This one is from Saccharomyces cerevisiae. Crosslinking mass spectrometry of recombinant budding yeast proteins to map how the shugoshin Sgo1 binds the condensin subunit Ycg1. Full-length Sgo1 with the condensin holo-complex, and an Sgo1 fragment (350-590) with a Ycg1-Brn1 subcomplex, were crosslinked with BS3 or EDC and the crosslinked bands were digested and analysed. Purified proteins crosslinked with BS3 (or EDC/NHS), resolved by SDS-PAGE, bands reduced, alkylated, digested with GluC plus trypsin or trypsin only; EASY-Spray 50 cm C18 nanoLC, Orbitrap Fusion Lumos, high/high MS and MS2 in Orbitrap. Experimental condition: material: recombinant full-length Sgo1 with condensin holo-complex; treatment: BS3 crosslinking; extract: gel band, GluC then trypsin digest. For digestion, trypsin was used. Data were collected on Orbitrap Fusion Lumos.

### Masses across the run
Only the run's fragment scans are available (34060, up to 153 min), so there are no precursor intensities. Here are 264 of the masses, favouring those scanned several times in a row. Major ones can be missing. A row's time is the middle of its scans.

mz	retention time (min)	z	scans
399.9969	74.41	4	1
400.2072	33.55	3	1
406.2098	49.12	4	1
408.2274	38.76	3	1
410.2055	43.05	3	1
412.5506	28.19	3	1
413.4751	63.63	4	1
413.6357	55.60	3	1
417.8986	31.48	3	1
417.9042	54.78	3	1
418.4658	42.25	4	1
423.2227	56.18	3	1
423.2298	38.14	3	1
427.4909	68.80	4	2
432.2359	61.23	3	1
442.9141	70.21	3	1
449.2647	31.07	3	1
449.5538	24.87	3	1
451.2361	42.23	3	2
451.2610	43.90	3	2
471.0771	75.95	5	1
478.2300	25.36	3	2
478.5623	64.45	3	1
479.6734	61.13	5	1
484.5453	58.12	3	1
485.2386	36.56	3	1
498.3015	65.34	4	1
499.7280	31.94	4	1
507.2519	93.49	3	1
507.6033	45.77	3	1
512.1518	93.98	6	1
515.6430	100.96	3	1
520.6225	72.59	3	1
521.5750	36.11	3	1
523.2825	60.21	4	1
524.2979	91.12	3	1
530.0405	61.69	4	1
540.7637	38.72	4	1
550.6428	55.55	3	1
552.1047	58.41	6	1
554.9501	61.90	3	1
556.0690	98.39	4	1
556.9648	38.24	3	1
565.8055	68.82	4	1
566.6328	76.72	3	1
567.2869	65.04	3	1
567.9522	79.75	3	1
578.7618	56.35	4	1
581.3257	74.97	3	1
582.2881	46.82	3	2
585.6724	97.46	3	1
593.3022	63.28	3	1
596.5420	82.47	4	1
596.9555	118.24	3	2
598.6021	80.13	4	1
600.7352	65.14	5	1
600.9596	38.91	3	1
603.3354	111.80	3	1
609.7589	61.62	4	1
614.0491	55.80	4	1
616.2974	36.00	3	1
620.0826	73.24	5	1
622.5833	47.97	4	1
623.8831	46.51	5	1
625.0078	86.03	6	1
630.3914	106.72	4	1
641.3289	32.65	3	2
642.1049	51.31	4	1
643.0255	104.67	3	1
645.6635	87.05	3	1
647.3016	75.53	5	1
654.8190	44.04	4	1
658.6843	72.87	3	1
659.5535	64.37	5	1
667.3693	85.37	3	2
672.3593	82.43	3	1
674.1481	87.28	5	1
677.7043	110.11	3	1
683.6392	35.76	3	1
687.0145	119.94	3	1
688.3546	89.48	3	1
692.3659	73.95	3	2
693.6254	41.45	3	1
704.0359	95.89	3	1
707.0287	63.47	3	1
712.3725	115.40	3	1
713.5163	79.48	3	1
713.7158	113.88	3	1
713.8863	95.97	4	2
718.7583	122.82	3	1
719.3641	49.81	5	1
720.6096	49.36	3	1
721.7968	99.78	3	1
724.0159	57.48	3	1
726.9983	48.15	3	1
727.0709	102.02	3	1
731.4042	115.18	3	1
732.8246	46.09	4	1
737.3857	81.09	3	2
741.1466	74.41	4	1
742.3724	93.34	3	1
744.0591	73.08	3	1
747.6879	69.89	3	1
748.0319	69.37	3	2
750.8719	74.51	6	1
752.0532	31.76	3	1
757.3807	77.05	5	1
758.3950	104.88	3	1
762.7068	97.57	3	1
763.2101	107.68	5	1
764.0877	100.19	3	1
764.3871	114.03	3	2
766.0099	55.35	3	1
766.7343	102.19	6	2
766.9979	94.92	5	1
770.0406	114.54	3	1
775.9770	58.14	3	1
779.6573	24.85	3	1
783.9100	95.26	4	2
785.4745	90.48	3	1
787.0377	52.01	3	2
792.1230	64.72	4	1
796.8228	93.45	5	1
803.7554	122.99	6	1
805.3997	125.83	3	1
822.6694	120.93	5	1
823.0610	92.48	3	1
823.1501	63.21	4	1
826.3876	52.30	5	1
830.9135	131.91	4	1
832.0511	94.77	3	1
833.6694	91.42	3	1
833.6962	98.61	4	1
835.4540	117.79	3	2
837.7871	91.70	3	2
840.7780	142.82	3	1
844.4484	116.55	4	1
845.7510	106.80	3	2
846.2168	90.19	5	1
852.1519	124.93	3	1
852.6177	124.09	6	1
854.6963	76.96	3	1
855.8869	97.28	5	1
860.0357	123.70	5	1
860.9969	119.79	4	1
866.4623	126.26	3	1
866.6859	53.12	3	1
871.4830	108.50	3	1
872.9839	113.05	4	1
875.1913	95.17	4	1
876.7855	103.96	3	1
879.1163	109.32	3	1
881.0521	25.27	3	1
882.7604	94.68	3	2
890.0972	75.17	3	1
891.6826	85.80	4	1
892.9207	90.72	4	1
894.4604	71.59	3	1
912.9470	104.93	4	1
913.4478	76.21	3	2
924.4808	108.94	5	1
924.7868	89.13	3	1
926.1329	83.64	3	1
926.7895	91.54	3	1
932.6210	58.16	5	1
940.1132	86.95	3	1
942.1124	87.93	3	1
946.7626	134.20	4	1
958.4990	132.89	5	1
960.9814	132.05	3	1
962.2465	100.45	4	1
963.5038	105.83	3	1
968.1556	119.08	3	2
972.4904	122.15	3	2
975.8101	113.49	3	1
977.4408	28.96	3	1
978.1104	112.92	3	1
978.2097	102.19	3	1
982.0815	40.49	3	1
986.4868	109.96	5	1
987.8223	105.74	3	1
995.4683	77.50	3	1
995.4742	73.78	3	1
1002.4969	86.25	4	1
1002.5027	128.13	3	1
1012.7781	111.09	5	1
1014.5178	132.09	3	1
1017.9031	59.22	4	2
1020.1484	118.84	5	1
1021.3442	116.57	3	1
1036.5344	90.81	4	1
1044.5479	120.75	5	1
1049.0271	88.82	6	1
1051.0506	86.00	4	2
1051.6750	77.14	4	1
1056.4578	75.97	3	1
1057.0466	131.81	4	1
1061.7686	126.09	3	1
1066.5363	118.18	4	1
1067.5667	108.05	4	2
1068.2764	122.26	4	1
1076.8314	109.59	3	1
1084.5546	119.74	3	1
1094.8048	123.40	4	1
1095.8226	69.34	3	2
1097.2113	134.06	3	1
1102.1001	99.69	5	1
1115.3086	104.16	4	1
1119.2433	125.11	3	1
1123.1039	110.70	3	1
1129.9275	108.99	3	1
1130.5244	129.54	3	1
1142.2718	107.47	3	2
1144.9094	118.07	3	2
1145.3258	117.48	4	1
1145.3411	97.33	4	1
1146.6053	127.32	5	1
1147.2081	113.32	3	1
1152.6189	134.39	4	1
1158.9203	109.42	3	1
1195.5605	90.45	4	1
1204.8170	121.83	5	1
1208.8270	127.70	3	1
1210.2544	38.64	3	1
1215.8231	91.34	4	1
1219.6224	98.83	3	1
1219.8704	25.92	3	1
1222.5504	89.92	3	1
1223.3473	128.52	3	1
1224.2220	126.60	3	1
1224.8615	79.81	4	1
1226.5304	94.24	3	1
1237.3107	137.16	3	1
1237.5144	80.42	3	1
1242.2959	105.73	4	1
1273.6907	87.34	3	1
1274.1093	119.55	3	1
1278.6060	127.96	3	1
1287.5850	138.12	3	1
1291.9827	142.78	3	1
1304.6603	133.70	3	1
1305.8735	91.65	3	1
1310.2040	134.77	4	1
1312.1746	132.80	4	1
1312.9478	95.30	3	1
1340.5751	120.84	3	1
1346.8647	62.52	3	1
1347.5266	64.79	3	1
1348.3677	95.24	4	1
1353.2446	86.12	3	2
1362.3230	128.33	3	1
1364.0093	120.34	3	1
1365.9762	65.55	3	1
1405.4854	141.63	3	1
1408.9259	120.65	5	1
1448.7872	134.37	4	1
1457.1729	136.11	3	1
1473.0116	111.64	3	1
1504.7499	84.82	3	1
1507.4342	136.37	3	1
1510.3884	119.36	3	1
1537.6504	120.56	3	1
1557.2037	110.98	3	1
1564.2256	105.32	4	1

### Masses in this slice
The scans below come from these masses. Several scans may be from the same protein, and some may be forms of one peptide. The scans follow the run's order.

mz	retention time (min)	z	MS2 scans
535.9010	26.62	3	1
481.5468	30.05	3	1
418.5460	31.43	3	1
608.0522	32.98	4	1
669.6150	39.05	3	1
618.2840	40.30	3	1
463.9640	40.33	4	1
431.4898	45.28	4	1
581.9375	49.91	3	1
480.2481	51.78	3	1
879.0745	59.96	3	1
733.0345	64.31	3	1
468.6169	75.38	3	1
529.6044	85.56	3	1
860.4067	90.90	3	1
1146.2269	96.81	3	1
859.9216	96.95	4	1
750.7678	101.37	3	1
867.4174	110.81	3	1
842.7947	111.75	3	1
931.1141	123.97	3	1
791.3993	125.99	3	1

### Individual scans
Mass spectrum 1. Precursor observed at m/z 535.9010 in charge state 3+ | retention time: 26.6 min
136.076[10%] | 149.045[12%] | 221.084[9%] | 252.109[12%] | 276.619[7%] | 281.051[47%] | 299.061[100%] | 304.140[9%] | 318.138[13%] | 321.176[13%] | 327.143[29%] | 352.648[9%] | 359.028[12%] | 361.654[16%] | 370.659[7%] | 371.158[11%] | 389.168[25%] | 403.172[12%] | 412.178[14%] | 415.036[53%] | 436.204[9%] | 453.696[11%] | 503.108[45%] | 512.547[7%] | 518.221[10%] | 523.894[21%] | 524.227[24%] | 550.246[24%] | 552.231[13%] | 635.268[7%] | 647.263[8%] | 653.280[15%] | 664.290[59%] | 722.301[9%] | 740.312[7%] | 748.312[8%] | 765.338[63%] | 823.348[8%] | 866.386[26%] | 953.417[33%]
Identified fragments: 765.338: y7; 664.290: y6; 953.417: y9; 327.143: b5++; 866.386: y8; 389.168: b3; 550.246: y5; 361.654: b6-H2O++; 653.280: b5; 412.178: b7-H2O++; 552.231: b4; 318.138: b5-H2O++; 321.176: y3; 252.109: b2; 371.158: b3-H2O; 136.076: immonium Y; 436.204: y4; 722.301: b6-H2O; 647.263: y6-NH3; 748.312: y7-NH3; 823.348: b7-H2O; 740.312: b6; 635.268: b5-H2O; 276.619: b4++; 370.659: b6++
Peptide: NHHYTSTTNNDSSK [0.99]
Source protein: Protein phosphatase 2C homolog 4 (PTC4, P38089)

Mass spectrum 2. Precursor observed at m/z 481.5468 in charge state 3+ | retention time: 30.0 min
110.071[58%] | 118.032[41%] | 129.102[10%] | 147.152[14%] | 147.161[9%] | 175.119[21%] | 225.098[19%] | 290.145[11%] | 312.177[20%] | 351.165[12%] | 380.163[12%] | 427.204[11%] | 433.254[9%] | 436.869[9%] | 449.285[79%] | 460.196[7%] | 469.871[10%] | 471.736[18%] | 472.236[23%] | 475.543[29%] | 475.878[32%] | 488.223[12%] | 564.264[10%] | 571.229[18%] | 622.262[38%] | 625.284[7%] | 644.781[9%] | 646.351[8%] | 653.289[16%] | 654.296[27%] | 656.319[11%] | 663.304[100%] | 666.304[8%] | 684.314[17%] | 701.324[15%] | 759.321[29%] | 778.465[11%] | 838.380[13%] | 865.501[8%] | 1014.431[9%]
Identified fragments: 110.071: immonium H; 622.262: y5; 475.878: p-H2O+++ M+1; 759.321: y6; 475.543: p-H2O+++; 225.098: b2; 571.229: b5; 684.314: b6; 653.289: y11++; 380.163: y6++; 656.319: a6; 129.102: y1-H2O; 644.781: y11-NH3++; 666.304: b6-H2O
Peptide: HSMSQIHSNNC[Carbamidomethyl]K [0.90]
Source protein: Ubiquitin carboxyl-terminal hydrolase 8 (UBP8, P50102)

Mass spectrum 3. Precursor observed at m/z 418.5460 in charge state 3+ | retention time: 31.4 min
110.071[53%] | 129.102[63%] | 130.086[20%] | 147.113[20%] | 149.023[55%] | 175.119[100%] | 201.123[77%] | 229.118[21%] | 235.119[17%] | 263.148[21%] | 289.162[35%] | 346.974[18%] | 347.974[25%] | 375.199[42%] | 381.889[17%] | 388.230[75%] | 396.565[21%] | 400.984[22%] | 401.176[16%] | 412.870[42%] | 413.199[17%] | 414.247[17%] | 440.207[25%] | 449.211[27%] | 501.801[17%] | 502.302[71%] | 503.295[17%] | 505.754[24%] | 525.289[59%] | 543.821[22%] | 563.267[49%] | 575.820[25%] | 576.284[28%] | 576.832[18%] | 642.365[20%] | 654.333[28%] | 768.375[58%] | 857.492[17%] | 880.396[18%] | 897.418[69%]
Identified fragments: 175.119: y1; 201.123: int. DI-CO; 388.230: y3; 897.418: y7; 525.289: y4; 768.375: y6; 110.071: immonium H; 563.267: y9++; 412.870: p-NH3+++; 289.162: y2; 654.333: y5; 449.211: y7++; 440.207: y7-H2O++; 505.754: y8++; 263.148: y4++; 229.118: int. DI; 880.396: y7-NH3; 235.119: b4-NH3++
Peptide: KDIENEHVNR [0.99]
Source protein: Resistance to glucose repression protein 1 (REG1, Q00816)

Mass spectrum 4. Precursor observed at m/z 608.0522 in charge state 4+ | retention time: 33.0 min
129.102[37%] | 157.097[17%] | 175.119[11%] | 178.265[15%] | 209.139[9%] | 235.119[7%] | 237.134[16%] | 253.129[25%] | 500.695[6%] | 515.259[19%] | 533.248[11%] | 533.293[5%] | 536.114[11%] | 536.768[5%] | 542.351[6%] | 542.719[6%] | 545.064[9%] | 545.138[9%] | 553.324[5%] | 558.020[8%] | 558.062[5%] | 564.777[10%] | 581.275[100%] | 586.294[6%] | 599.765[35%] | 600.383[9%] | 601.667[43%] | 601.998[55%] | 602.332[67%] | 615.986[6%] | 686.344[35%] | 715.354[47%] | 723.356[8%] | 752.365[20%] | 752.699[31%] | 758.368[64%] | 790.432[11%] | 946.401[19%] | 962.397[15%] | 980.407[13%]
Identified fragments: nothing assigned
Peptide: no confident match

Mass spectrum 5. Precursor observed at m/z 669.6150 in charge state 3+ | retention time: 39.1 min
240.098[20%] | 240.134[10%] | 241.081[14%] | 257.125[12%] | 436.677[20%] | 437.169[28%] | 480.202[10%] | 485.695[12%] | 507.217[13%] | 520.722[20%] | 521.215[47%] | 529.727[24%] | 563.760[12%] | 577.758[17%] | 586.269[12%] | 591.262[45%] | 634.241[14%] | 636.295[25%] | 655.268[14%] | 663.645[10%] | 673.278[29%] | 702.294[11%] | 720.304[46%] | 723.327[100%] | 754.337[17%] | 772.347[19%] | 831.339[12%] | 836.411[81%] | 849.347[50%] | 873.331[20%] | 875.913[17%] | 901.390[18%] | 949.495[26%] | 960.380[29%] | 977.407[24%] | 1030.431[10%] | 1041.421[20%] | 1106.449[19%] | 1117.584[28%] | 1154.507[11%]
Identified fragments: 849.347: y7; 720.304: y6; 591.262: y5; 673.278: b6; 960.380: y8-NH3; 977.407: y8; 772.347: b7; 1106.449: y9; 901.390: b8; 754.337: b7-H2O; 655.268: b6-H2O; 831.339: y7-H2O; 702.294: y6-H2O; 480.202: y8-H2O++; 1030.431: b9; 240.134: b2-H2O
Peptide: EKDNADVEEQEEGEEEK [0.90]
Source protein: Cargo-transport protein YPP1 (YPP1, P46951)
Further peaks fit a co-eluting peptide: QQPHHM[Oxidation]DPAIISSSNSNK [z=3] - 257.125: b2; 636.295: y6; 723.327: y7; 836.411: y8; 949.495: y9; 1117.584: y11

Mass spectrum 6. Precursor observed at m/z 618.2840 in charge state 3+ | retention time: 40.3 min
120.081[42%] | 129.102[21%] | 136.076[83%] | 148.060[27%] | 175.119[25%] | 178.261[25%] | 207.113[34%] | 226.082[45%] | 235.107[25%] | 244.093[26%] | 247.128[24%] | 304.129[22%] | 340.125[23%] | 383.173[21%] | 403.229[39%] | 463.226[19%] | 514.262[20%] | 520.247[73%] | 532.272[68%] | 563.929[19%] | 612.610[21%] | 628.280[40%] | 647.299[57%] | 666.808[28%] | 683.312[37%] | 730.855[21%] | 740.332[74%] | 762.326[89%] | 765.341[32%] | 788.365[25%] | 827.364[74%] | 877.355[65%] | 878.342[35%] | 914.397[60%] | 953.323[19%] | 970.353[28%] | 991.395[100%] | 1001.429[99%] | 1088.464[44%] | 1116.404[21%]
Identified fragments: 762.326: b12-H2O++; 136.076: immonium Y; 628.280: y5; 765.341: y6; 666.808: y10++; 175.119: y1; 788.365: y12++; 383.173: y6++; 612.610: p-NH3+++; 730.855: y11++; 563.929: y13+++
Peptide: YNDKYYQLHDNSHR [0.90]
Source protein: Cargo-transport protein YPP1 (YPP1, P46951)

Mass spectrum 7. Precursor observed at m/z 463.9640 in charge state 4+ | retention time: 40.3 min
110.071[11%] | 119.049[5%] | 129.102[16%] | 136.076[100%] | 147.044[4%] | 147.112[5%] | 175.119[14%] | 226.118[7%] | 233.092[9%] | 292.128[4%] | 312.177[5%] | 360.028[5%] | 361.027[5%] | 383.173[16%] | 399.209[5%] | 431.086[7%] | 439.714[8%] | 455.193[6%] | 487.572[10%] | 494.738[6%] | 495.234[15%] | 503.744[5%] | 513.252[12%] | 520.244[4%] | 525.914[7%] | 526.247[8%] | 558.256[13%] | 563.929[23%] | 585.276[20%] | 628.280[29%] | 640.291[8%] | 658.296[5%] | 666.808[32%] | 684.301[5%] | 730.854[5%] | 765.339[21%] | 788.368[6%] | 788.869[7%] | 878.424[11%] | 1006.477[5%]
Same neutral mass as scan 6, in a different charge state and at about the same time. Recurring here: scan 6's y1, y5, y6, y6++, y10++, y11++, y12++ and y13+++.
Identified fragments: 136.076: immonium Y; 666.808: y10++; 628.280: y5; 563.929: y13+++; 765.339: y6; 585.276: y9++; 383.173: y6++; 175.119: y1; 513.252: y4; 110.071: immonium H; 878.424: y7; 487.572: y11+++; 526.247: y12+++ M+1; 439.714: y7++; 788.869: y12++ M+1; 525.914: y12+++; 494.738: y8-H2O++; 788.368: y12++; 455.193: int. YYQ; 658.296: y10-NH3++; 503.744: y8++; 399.209: y3; 730.854: y11++; 684.301: b5; 1006.477: y8; 312.177: y2; 292.128: int. YQ
Peptide: YNDKYYQLHDNSHR [0.99]
Source protein: Cargo-transport protein YPP1 (YPP1, P46951)

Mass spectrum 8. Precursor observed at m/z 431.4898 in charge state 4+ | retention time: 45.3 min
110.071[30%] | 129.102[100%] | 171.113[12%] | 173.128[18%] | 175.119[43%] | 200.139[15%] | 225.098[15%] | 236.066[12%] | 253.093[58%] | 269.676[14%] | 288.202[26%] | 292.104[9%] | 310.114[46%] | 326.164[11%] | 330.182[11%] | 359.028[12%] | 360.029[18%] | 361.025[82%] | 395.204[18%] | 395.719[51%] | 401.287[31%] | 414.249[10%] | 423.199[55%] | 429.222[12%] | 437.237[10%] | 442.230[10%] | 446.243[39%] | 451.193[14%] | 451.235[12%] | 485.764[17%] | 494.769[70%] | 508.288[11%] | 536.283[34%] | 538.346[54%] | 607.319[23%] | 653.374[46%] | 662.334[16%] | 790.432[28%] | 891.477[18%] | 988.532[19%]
Identified fragments: 494.769: y8++; 253.093: b2; 423.199: b4; 538.346: y4; 395.719: y6++; 653.374: y5; 310.114: b3; 175.119: y1; 446.243: y7++; 536.283: b5; 401.287: y3; 110.071: immonium H; 790.432: y6; 288.202: y2; 607.319: b6; 988.532: y8; 891.477: y7; 395.204: a4; 485.764: y8-H2O++; 200.139: int. AK; 225.098: a2; 451.193: int. PTHD; 269.676: y4++; 171.113: int. GL; 508.288: a5; 330.182: y8+++; 437.237: y7-H2O++; 292.104: b3-H2O
Peptide: DHGLLAKPTHDHIIR [0.99]
Source protein: Ornithine aminotransferase (CAR2, P07991)

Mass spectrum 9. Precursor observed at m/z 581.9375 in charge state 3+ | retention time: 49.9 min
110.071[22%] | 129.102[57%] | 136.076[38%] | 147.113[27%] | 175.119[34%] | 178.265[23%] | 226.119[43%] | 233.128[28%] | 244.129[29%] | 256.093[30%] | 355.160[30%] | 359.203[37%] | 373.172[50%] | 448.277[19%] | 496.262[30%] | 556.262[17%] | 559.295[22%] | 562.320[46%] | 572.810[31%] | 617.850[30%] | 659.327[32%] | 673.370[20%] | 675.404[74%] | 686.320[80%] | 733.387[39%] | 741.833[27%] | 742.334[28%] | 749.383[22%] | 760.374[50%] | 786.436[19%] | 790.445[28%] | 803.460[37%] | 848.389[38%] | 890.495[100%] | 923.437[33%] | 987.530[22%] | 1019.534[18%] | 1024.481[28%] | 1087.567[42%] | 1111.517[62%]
Identified fragments: 686.320: y11++; 1111.517: y9; 373.172: b3; 760.374: y6; 226.119: b2-H2O; 136.076: immonium Y; 359.203: y3; 175.119: y1; 923.437: y7; 659.327: y5; 355.160: b3-H2O; 496.262: y4; 244.129: b2; 1024.481: y8; 742.334: y12-NH3++; 741.833: y12-H2O++; 110.071: immonium H; 556.262: y9++
Peptide: DKEPYSTYTYHSPR [0.99]
Source protein: Nicotinamidase (PNC1, P53184)

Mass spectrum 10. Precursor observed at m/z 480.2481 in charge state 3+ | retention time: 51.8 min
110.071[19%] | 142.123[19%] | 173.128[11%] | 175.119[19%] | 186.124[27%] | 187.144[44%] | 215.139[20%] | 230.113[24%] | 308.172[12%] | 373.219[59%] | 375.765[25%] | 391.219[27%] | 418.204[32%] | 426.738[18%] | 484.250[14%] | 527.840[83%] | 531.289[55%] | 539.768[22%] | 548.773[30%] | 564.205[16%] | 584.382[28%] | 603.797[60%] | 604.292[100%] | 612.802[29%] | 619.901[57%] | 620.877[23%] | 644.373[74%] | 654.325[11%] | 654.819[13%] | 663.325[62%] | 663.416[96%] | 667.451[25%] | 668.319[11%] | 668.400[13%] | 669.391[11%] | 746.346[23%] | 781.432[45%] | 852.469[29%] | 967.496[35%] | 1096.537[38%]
Identified fragments: 604.292: y10-NH3++; 644.373: y5; 663.325: y11++; 603.797: y10-H2O++; 531.289: y4; 781.432: y6; 187.144: a2; 1096.537: y9; 967.496: y8; 418.204: y3; 548.773: y9++; 612.802: y10++; 852.469: y7; 391.219: y6++; 230.113: int. TQ; 539.768: y9-H2O++; 215.139: b2; 110.071: immonium H; 426.738: y7++; 484.250: y8++; 654.325: y11-H2O++
Peptide: LTQEDAHLIRNE [0.99]
Source protein: Protein phosphatase 2C homolog 4 (PTC4, P38089)

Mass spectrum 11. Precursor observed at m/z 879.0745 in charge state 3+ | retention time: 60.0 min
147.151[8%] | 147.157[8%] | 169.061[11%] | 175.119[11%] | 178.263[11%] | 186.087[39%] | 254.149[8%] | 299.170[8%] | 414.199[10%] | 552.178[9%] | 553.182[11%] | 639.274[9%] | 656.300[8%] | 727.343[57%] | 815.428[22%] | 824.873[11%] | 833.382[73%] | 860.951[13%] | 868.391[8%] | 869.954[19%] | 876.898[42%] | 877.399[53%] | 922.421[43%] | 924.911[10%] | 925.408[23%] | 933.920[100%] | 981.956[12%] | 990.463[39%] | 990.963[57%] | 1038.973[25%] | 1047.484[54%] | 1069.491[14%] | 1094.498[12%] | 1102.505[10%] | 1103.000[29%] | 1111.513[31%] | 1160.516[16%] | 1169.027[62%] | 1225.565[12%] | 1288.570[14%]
Identified fragments: 933.920: y17++; 833.382: y15++; 1169.027: y21++; 990.963: y18++ M+1; 727.343: y13++; 1047.484: y19++; 877.399: y16++ M+1; 922.421: y9; 876.898: y16++; 186.087: b2; 990.463: y18++; 1111.513: y20++; 1103.000: y20-NH3++; 1038.973: y19-NH3++; 925.408: y17-NH3++; 1160.516: y21-NH3++; 1069.491: y10; 1225.565: y22++; 981.956: y18-NH3++; 824.873: y15-NH3++; 169.061: b2-NH3; 175.119: y1; 924.911: y17-H2O++; 414.199: b4; 1102.505: y20-H2O++; 639.274: b6-NH3; 656.300: b6; 868.391: y16-NH3++; 299.170: b3
Peptide: ANLDQNLNSPDNNRFPSSTSSSNR [0.99]
Source protein: Resistance to glucose repression protein 1 (REG1, Q00816)

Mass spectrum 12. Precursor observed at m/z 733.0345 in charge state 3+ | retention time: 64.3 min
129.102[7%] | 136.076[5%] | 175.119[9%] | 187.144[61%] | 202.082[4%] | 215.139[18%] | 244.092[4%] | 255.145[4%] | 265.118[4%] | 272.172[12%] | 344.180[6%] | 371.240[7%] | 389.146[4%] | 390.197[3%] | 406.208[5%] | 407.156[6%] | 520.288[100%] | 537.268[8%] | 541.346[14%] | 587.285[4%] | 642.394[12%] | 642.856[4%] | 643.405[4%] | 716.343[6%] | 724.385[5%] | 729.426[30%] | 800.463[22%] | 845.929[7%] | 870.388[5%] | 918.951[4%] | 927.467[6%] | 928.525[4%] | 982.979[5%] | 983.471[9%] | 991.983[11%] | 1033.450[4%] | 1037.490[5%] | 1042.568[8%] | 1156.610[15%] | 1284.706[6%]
Identified fragments: 187.144: a2; 729.426: y7; 800.463: y8; 215.139: b2; 1156.610: y11; 541.346: y5; 642.394: y6; 272.172: y2; 991.983: y17++; 983.471: y17-NH3++; 175.119: y1; 1042.568: y10; 845.929: y15++; 371.240: y3; 344.180: b3; 1284.706: y12; 927.467: y16++; 407.156: int. EYN; 136.076: immonium Y; 724.385: y13++; 406.208: int. YKN; 982.979: y17-H2O++; 255.145: y2-NH3; 928.525: y9; 642.856: y12++; 918.951: y16-NH3++; 389.146: int. EYN-H2O; 244.092: int. NE
Peptide: TIEYNEYKNNQASTGIVPR [0.99]
Source protein: Protein phosphatase 2C homolog 4 (PTC4, P38089)

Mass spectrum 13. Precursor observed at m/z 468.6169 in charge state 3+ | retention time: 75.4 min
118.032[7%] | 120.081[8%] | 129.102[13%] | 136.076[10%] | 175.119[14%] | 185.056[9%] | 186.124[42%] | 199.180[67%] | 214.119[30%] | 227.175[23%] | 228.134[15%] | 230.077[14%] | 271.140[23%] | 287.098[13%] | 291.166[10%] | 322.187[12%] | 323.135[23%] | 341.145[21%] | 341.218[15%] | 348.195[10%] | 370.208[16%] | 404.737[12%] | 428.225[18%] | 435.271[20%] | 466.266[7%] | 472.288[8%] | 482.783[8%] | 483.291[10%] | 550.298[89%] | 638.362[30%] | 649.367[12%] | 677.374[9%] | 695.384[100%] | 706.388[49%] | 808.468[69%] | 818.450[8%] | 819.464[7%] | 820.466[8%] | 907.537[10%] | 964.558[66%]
Identified fragments: 695.384: y7; 808.468: y8; 199.180: a2; 964.558: y10; 186.124: y2-H2O; 214.119: int. NV; 638.362: y6; 227.175: b2; 271.140: int. NVG; 428.225: y4; 370.208: int. NVGV; 228.134: int. IN; 341.218: b3; 129.102: y1-H2O; 404.737: y8++; 907.537: y9; 291.166: y3; 348.195: y7++; 677.374: y7-H2O; 482.783: y10++
Peptide: IINVGVIGPLHSGK [0.99]
Source protein: Pre-mRNA-splicing factor SNU114 (SNU114, P36048)

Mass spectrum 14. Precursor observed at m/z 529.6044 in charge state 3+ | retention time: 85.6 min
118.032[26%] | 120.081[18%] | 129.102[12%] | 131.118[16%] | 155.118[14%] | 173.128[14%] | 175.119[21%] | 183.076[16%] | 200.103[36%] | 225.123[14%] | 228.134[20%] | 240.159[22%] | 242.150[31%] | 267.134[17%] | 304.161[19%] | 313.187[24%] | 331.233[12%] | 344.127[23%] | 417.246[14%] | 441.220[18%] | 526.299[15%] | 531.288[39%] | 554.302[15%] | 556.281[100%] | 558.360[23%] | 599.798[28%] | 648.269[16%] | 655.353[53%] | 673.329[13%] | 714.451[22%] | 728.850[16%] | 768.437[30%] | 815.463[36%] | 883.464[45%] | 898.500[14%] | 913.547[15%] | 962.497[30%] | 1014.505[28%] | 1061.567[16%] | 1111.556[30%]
Identified fragments: 556.281: y9++; 655.353: y5; 883.464: y7; 242.150: b2; 1111.556: y9; 768.437: y6; 599.798: y10++; 1014.505: y8; 344.127: int. PMD; 175.119: y1; 304.161: y2; 120.081: immonium F; 441.220: y3; 728.850: y12-NH3++; 554.302: y4; 225.123: b2-NH3; 673.329: y11++
Peptide: IQFSPMDITLHER [0.99]
Source protein: Probable diacetyl reductase [(R)-acetoin forming] 2 (BDH2, P39713)

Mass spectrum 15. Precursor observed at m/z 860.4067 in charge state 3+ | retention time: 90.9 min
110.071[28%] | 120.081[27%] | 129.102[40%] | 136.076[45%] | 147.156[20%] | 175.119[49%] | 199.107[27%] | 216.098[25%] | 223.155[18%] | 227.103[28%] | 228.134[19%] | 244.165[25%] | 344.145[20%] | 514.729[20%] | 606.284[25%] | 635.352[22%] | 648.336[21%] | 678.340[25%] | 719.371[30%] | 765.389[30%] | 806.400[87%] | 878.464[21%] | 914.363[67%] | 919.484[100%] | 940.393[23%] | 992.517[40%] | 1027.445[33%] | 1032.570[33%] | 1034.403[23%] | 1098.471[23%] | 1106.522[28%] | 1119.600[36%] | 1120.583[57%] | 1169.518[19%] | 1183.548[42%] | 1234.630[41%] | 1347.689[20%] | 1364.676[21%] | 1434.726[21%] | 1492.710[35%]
Identified fragments: 914.363: b8; 136.076: immonium Y; 1183.548: y9; 129.102: y1-H2O; 1027.445: b9; 110.071: immonium H; 120.081: immonium F; 244.165: y2; 1098.471: b10; 1169.518: b11
Peptide: NVHDDFDALAAQVNAQYYHYPK [0.90]
Source protein: Resistance to glucose repression protein 1 (REG1, Q00816)

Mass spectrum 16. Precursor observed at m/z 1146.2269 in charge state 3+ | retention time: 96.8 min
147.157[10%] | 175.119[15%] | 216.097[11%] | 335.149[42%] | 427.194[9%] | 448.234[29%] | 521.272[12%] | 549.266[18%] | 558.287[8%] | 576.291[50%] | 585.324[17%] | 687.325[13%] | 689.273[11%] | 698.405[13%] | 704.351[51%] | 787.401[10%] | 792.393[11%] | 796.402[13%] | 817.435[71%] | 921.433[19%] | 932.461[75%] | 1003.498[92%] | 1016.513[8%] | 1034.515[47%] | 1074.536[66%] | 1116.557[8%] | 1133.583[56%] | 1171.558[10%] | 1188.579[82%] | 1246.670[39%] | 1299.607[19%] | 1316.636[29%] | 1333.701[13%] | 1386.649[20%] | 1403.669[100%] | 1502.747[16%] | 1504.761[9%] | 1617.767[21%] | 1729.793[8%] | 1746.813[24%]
Identified fragments: 1403.669: y12; 1003.498: y8; 1188.579: y10; 932.461: y7; 817.435: y6; 1074.536: y9; 1133.583: b10; 704.351: y5; 576.291: y4; 1034.515: b9; 335.149: y2; 1246.670: b11; 448.234: y3; 1316.636: y11; 1746.813: y15; 1617.767: y14; 1386.649: y12-NH3; 921.433: b8; 1299.607: y11-NH3; 549.266: b5; 1502.747: y13; 175.119: y1; 1333.701: b12; 796.402: b15++; 687.325: y5-NH3; 521.272: a5; 216.097: int. TN; 792.393: b7; 1171.558: y10-NH3; 787.401: b15-H2O++; 1504.761: b14; 1729.793: y15-NH3; 1116.557: b10-NH3; 1016.513: b9-H2O; 558.287: b10-H2O++
Peptide: FSTNVKDEIVLSGNSVEDVSQNAADLQQIC[Carbamidomethyl]R [0.99]
Source protein: Large ribosomal subunit protein uL6A (RPL9A, P05738) (or a close relative)

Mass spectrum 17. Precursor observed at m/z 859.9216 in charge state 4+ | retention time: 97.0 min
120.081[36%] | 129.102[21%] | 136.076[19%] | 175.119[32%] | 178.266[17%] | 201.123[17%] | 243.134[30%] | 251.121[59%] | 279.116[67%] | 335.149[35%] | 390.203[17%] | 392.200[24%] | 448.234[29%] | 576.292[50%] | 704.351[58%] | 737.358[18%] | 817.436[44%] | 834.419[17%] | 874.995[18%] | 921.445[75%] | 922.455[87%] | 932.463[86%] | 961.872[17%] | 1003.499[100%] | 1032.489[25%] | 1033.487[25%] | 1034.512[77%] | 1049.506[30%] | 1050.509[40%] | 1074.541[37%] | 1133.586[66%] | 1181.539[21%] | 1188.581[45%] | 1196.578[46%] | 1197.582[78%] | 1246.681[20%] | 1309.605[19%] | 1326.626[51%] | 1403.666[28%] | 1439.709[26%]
The same neutral mass as scan 16, at another charge and at about the same time. Shared peaks include that scan's y4, y5, y6, y7, y8, y9, y10 and y12.
Identified fragments: 1003.499: y8; 932.463: y7; 1034.512: b9; 1133.586: b10; 704.351: y5; 576.292: y4; 1188.581: y10; 817.436: y6; 1074.541: y9; 120.081: immonium F; 335.149: y2; 175.119: y1; 243.134: int. EI; 448.234: y3; 1403.666: y12; 201.123: int. LS
Peptide: FSTNVKDEIVLSGNSVEDVSQNAADLQQIC[Carbamidomethyl]R [0.99]
Source protein: Large ribosomal subunit protein uL6A (RPL9A, P05738) (or a close relative)

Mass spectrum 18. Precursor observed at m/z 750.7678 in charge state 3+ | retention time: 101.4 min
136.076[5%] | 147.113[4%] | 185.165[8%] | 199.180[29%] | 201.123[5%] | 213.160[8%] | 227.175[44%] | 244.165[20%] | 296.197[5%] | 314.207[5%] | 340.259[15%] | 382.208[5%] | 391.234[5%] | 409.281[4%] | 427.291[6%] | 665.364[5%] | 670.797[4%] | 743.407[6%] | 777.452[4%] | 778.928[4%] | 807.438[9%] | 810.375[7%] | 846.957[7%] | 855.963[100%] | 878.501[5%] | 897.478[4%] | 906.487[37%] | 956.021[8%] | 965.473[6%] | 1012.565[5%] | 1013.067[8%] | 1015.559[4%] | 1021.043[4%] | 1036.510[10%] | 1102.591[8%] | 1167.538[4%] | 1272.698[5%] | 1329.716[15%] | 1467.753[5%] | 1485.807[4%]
Identified fragments: 855.963: y18++; 227.175: b2; 906.487: y19++; 199.180: a2; 244.165: y2; 340.259: b3; 1329.716: y13; 807.438: y17++; 956.021: y20++; 213.160: int. IV; 1102.591: y10; 185.165: int. IV-CO; 1013.067: y21++ M+1; 846.957: y18-H2O++; 743.407: y15++; 427.291: int. LIVT; 1012.565: y21++; 878.501: y8; 201.123: int. VT; 314.207: int. IVT; 382.208: int. PGAGV; 296.197: int. IVT-H2O; 665.364: y13++; 391.234: y3; 1272.698: y12; 1015.559: y9; 897.478: y19-H2O++; 147.113: y1; 1485.807: y15; 778.928: y16++; 777.452: y7
Peptide: ILIVTPGAGVGGLSHTLATTFPK [0.99]
Source protein: Uncharacterized protein YMR209C (YMR209C, Q03648)

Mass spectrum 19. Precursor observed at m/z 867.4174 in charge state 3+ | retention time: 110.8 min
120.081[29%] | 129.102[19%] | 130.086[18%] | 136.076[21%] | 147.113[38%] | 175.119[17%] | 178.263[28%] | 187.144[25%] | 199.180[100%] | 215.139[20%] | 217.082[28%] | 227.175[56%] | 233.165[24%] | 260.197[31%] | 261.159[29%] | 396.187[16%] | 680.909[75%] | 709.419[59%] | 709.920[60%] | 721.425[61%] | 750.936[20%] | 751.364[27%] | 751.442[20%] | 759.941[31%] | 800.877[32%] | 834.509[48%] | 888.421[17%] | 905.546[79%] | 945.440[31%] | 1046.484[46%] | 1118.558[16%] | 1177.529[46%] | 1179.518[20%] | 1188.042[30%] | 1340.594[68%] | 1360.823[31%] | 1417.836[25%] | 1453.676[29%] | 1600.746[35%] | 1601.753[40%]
Identified fragments: 199.180: a2; 1340.594: y12; 227.175: b2; 1177.529: y11; 1046.484: y10; 1601.753: y14 M+1; 147.113: y1; 1600.746: y14; 800.877: y14++; 945.440: y9; 260.197: y2; 261.159: int. IF; 1453.676: y13; 120.081: immonium F; 217.082: int. TD; 751.364: y7; 187.144: int. LT-CO; 233.165: int. IF-CO; 136.076: immonium Y; 215.139: int. LT; 129.102: y1-H2O; 130.086: y1-NH3; 888.421: y8
Peptide: LLTDENSNIFIYMTGHGGDDFLK [0.99]
Source protein: GPI-anchor transamidase (GPI8, P49018)

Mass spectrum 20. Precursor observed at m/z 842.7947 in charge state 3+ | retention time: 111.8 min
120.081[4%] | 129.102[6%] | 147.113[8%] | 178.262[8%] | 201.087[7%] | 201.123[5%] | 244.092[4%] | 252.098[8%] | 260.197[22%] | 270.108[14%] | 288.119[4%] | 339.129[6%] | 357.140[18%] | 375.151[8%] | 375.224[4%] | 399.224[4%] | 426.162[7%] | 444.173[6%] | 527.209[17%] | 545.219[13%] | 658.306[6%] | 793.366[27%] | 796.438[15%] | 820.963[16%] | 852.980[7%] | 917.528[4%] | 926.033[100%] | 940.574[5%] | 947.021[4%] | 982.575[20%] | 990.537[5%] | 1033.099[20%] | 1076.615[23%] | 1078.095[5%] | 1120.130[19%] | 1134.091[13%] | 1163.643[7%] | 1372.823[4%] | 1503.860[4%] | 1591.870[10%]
Identified fragments: 926.033: y15++; 1076.615: y18++; 260.197: y2; 982.575: y16++; 1033.099: y17++; 1120.130: y19++; 357.140: b4-H2O; 820.963: y13++; 270.108: b3-H2O; 545.219: b6-H2O; 1134.091: b20++; 147.113: y1; 375.151: b4; 1163.643: y20++; 201.087: b2; 658.306: b7-H2O; 444.173: b5-H2O; 129.102: y1-H2O; 940.574: y8; 288.119: b3; 375.224: y3; 1372.823: y11; 399.224: int. STLP; 1503.860: y12
Peptide: [Acetyl]-ASSSSTLPLHMYIRPLIIEDLK [0.99]
Source protein: Polyamine N-acetyltransferase 1 (PAA1, Q12447)

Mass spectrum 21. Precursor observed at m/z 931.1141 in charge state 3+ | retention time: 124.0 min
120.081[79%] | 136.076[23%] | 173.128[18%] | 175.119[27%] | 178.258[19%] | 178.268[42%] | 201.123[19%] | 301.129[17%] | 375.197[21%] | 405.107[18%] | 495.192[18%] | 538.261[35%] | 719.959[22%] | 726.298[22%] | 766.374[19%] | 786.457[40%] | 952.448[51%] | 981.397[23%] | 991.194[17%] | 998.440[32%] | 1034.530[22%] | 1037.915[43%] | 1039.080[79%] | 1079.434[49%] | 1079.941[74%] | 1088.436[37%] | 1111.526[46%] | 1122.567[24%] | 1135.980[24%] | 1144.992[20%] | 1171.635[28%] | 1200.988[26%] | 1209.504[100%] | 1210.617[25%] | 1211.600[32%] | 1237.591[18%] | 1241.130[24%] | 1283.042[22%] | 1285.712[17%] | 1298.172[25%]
Identified fragments: 120.081: immonium F; 952.448: y7; 1111.526: b9; 538.261: y4; 998.440: b8; 1210.617: b10; 1122.567: y9; 136.076: immonium Y; 375.197: y3; 201.123: a2; 766.374: y6; 1237.591: y10
Peptide: IDYSKDEFLVLAC[Carbamidomethyl]DGIWDIYNNK [0.90]
Source protein: Protein phosphatase 2C homolog 4 (PTC4, P38089)

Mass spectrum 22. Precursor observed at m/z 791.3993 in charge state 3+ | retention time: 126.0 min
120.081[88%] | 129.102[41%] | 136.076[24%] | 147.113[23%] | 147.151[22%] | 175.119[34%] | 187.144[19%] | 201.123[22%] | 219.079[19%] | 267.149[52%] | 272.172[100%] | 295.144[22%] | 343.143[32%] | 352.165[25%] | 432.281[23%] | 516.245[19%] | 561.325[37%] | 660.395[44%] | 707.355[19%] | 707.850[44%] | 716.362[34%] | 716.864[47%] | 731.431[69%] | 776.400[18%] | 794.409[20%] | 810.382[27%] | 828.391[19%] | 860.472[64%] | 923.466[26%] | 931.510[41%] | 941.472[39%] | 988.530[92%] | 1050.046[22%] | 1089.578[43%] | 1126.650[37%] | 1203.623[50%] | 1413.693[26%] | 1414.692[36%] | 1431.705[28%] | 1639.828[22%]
Identified fragments: 988.530: y10; 120.081: immonium F; 731.431: y7; 860.472: y8; 267.149: a2; 1203.623: y12; 716.864: y14++ M+1; 660.395: y6; 707.850: y14-NH3++; 1089.578: y11; 931.510: y9; 129.102: y1-H2O; 941.472: b8; 561.325: y5; 1414.692: y14-NH3; 716.362: y14++; 343.143: int. PMN; 1431.705: y14; 810.382: b7-H2O; 923.466: b8-H2O; 1413.693: y14-H2O; 352.165: b3; 147.113: y1; 432.281: y4; 295.144: b2; 201.123: int. TV; 707.355: y14-H2O++; 828.391: b7
Peptide: FFGFETVLPMNTGAEAVETALK [0.99]
Source protein: Ornithine aminotransferase (CAR2, P07991)

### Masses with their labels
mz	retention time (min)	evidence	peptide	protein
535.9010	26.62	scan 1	NHHYTSTTNNDSSK	PTC4
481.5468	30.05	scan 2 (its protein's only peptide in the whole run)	HSMSQIHSNNC[Carbamidomethyl]K	UBP8 (rests on one peptide)
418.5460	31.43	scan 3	KDIENEHVNR	REG1
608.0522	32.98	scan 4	unassigned	-
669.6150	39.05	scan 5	EKDNADVEEQEEGEEEK	YPP1
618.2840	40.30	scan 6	YNDKYYQLHDNSHR	YPP1
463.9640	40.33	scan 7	YNDKYYQLHDNSHR	YPP1
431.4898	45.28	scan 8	DHGLLAKPTHDHIIR	CAR2
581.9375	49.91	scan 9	DKEPYSTYTYHSPR	PNC1
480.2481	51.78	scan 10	LTQEDAHLIRNE	PTC4
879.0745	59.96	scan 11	ANLDQNLNSPDNNRFPSSTSSSNR	REG1
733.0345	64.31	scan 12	TIEYNEYKNNQASTGIVPR	PTC4
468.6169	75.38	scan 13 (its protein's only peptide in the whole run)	IINVGVIGPLHSGK	SNU114 (rests on one peptide)
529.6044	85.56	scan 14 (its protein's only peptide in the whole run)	IQFSPMDITLHER	BDH2 (rests on one peptide)
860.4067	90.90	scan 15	NVHDDFDALAAQVNAQYYHYPK	REG1
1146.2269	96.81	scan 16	FSTNVKDEIVLSGNSVEDVSQNAADLQQIC[Carbamidomethyl]R	RPL9A (or a close relative)
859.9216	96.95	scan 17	FSTNVKDEIVLSGNSVEDVSQNAADLQQIC[Carbamidomethyl]R	RPL9A (or a close relative)
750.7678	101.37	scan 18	ILIVTPGAGVGGLSHTLATTFPK	YMR209C
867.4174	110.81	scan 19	LLTDENSNIFIYMTGHGGDDFLK	GPI8
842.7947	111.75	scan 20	[Acetyl]-ASSSSTLPLHMYIRPLIIEDLK	PAA1
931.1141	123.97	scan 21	IDYSKDEFLVLAC[Carbamidomethyl]DGIWDIYNNK	PTC4
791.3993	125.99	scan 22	FFGFETVLPMNTGAEAVETALK	CAR2

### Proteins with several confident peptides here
- Scans 1, 10, 12 and 21: 4 peptides of Protein phosphatase 2C homolog 4 (PTC4, P38089). These scans cover residues 13-31, 44-55, 127-140 and 297-319 of its 393 residues.
- Scans 3, 11 and 15: 3 peptides of Resistance to glucose repression protein 1 (REG1, Q00816). These scans cover residues 13-22, 321-342 and 413-436 of its 1014 residues.
- Scans 5, 6 and 7: 2 peptides of Cargo-transport protein YPP1 (YPP1, P46951). These scans cover residues 346-359 and 472-488 of its 817 residues.
- Scans 8 and 22: 2 peptides of Ornithine aminotransferase (CAR2, P07991). These scans cover residues 98-119 and 384-398 of its 424 residues.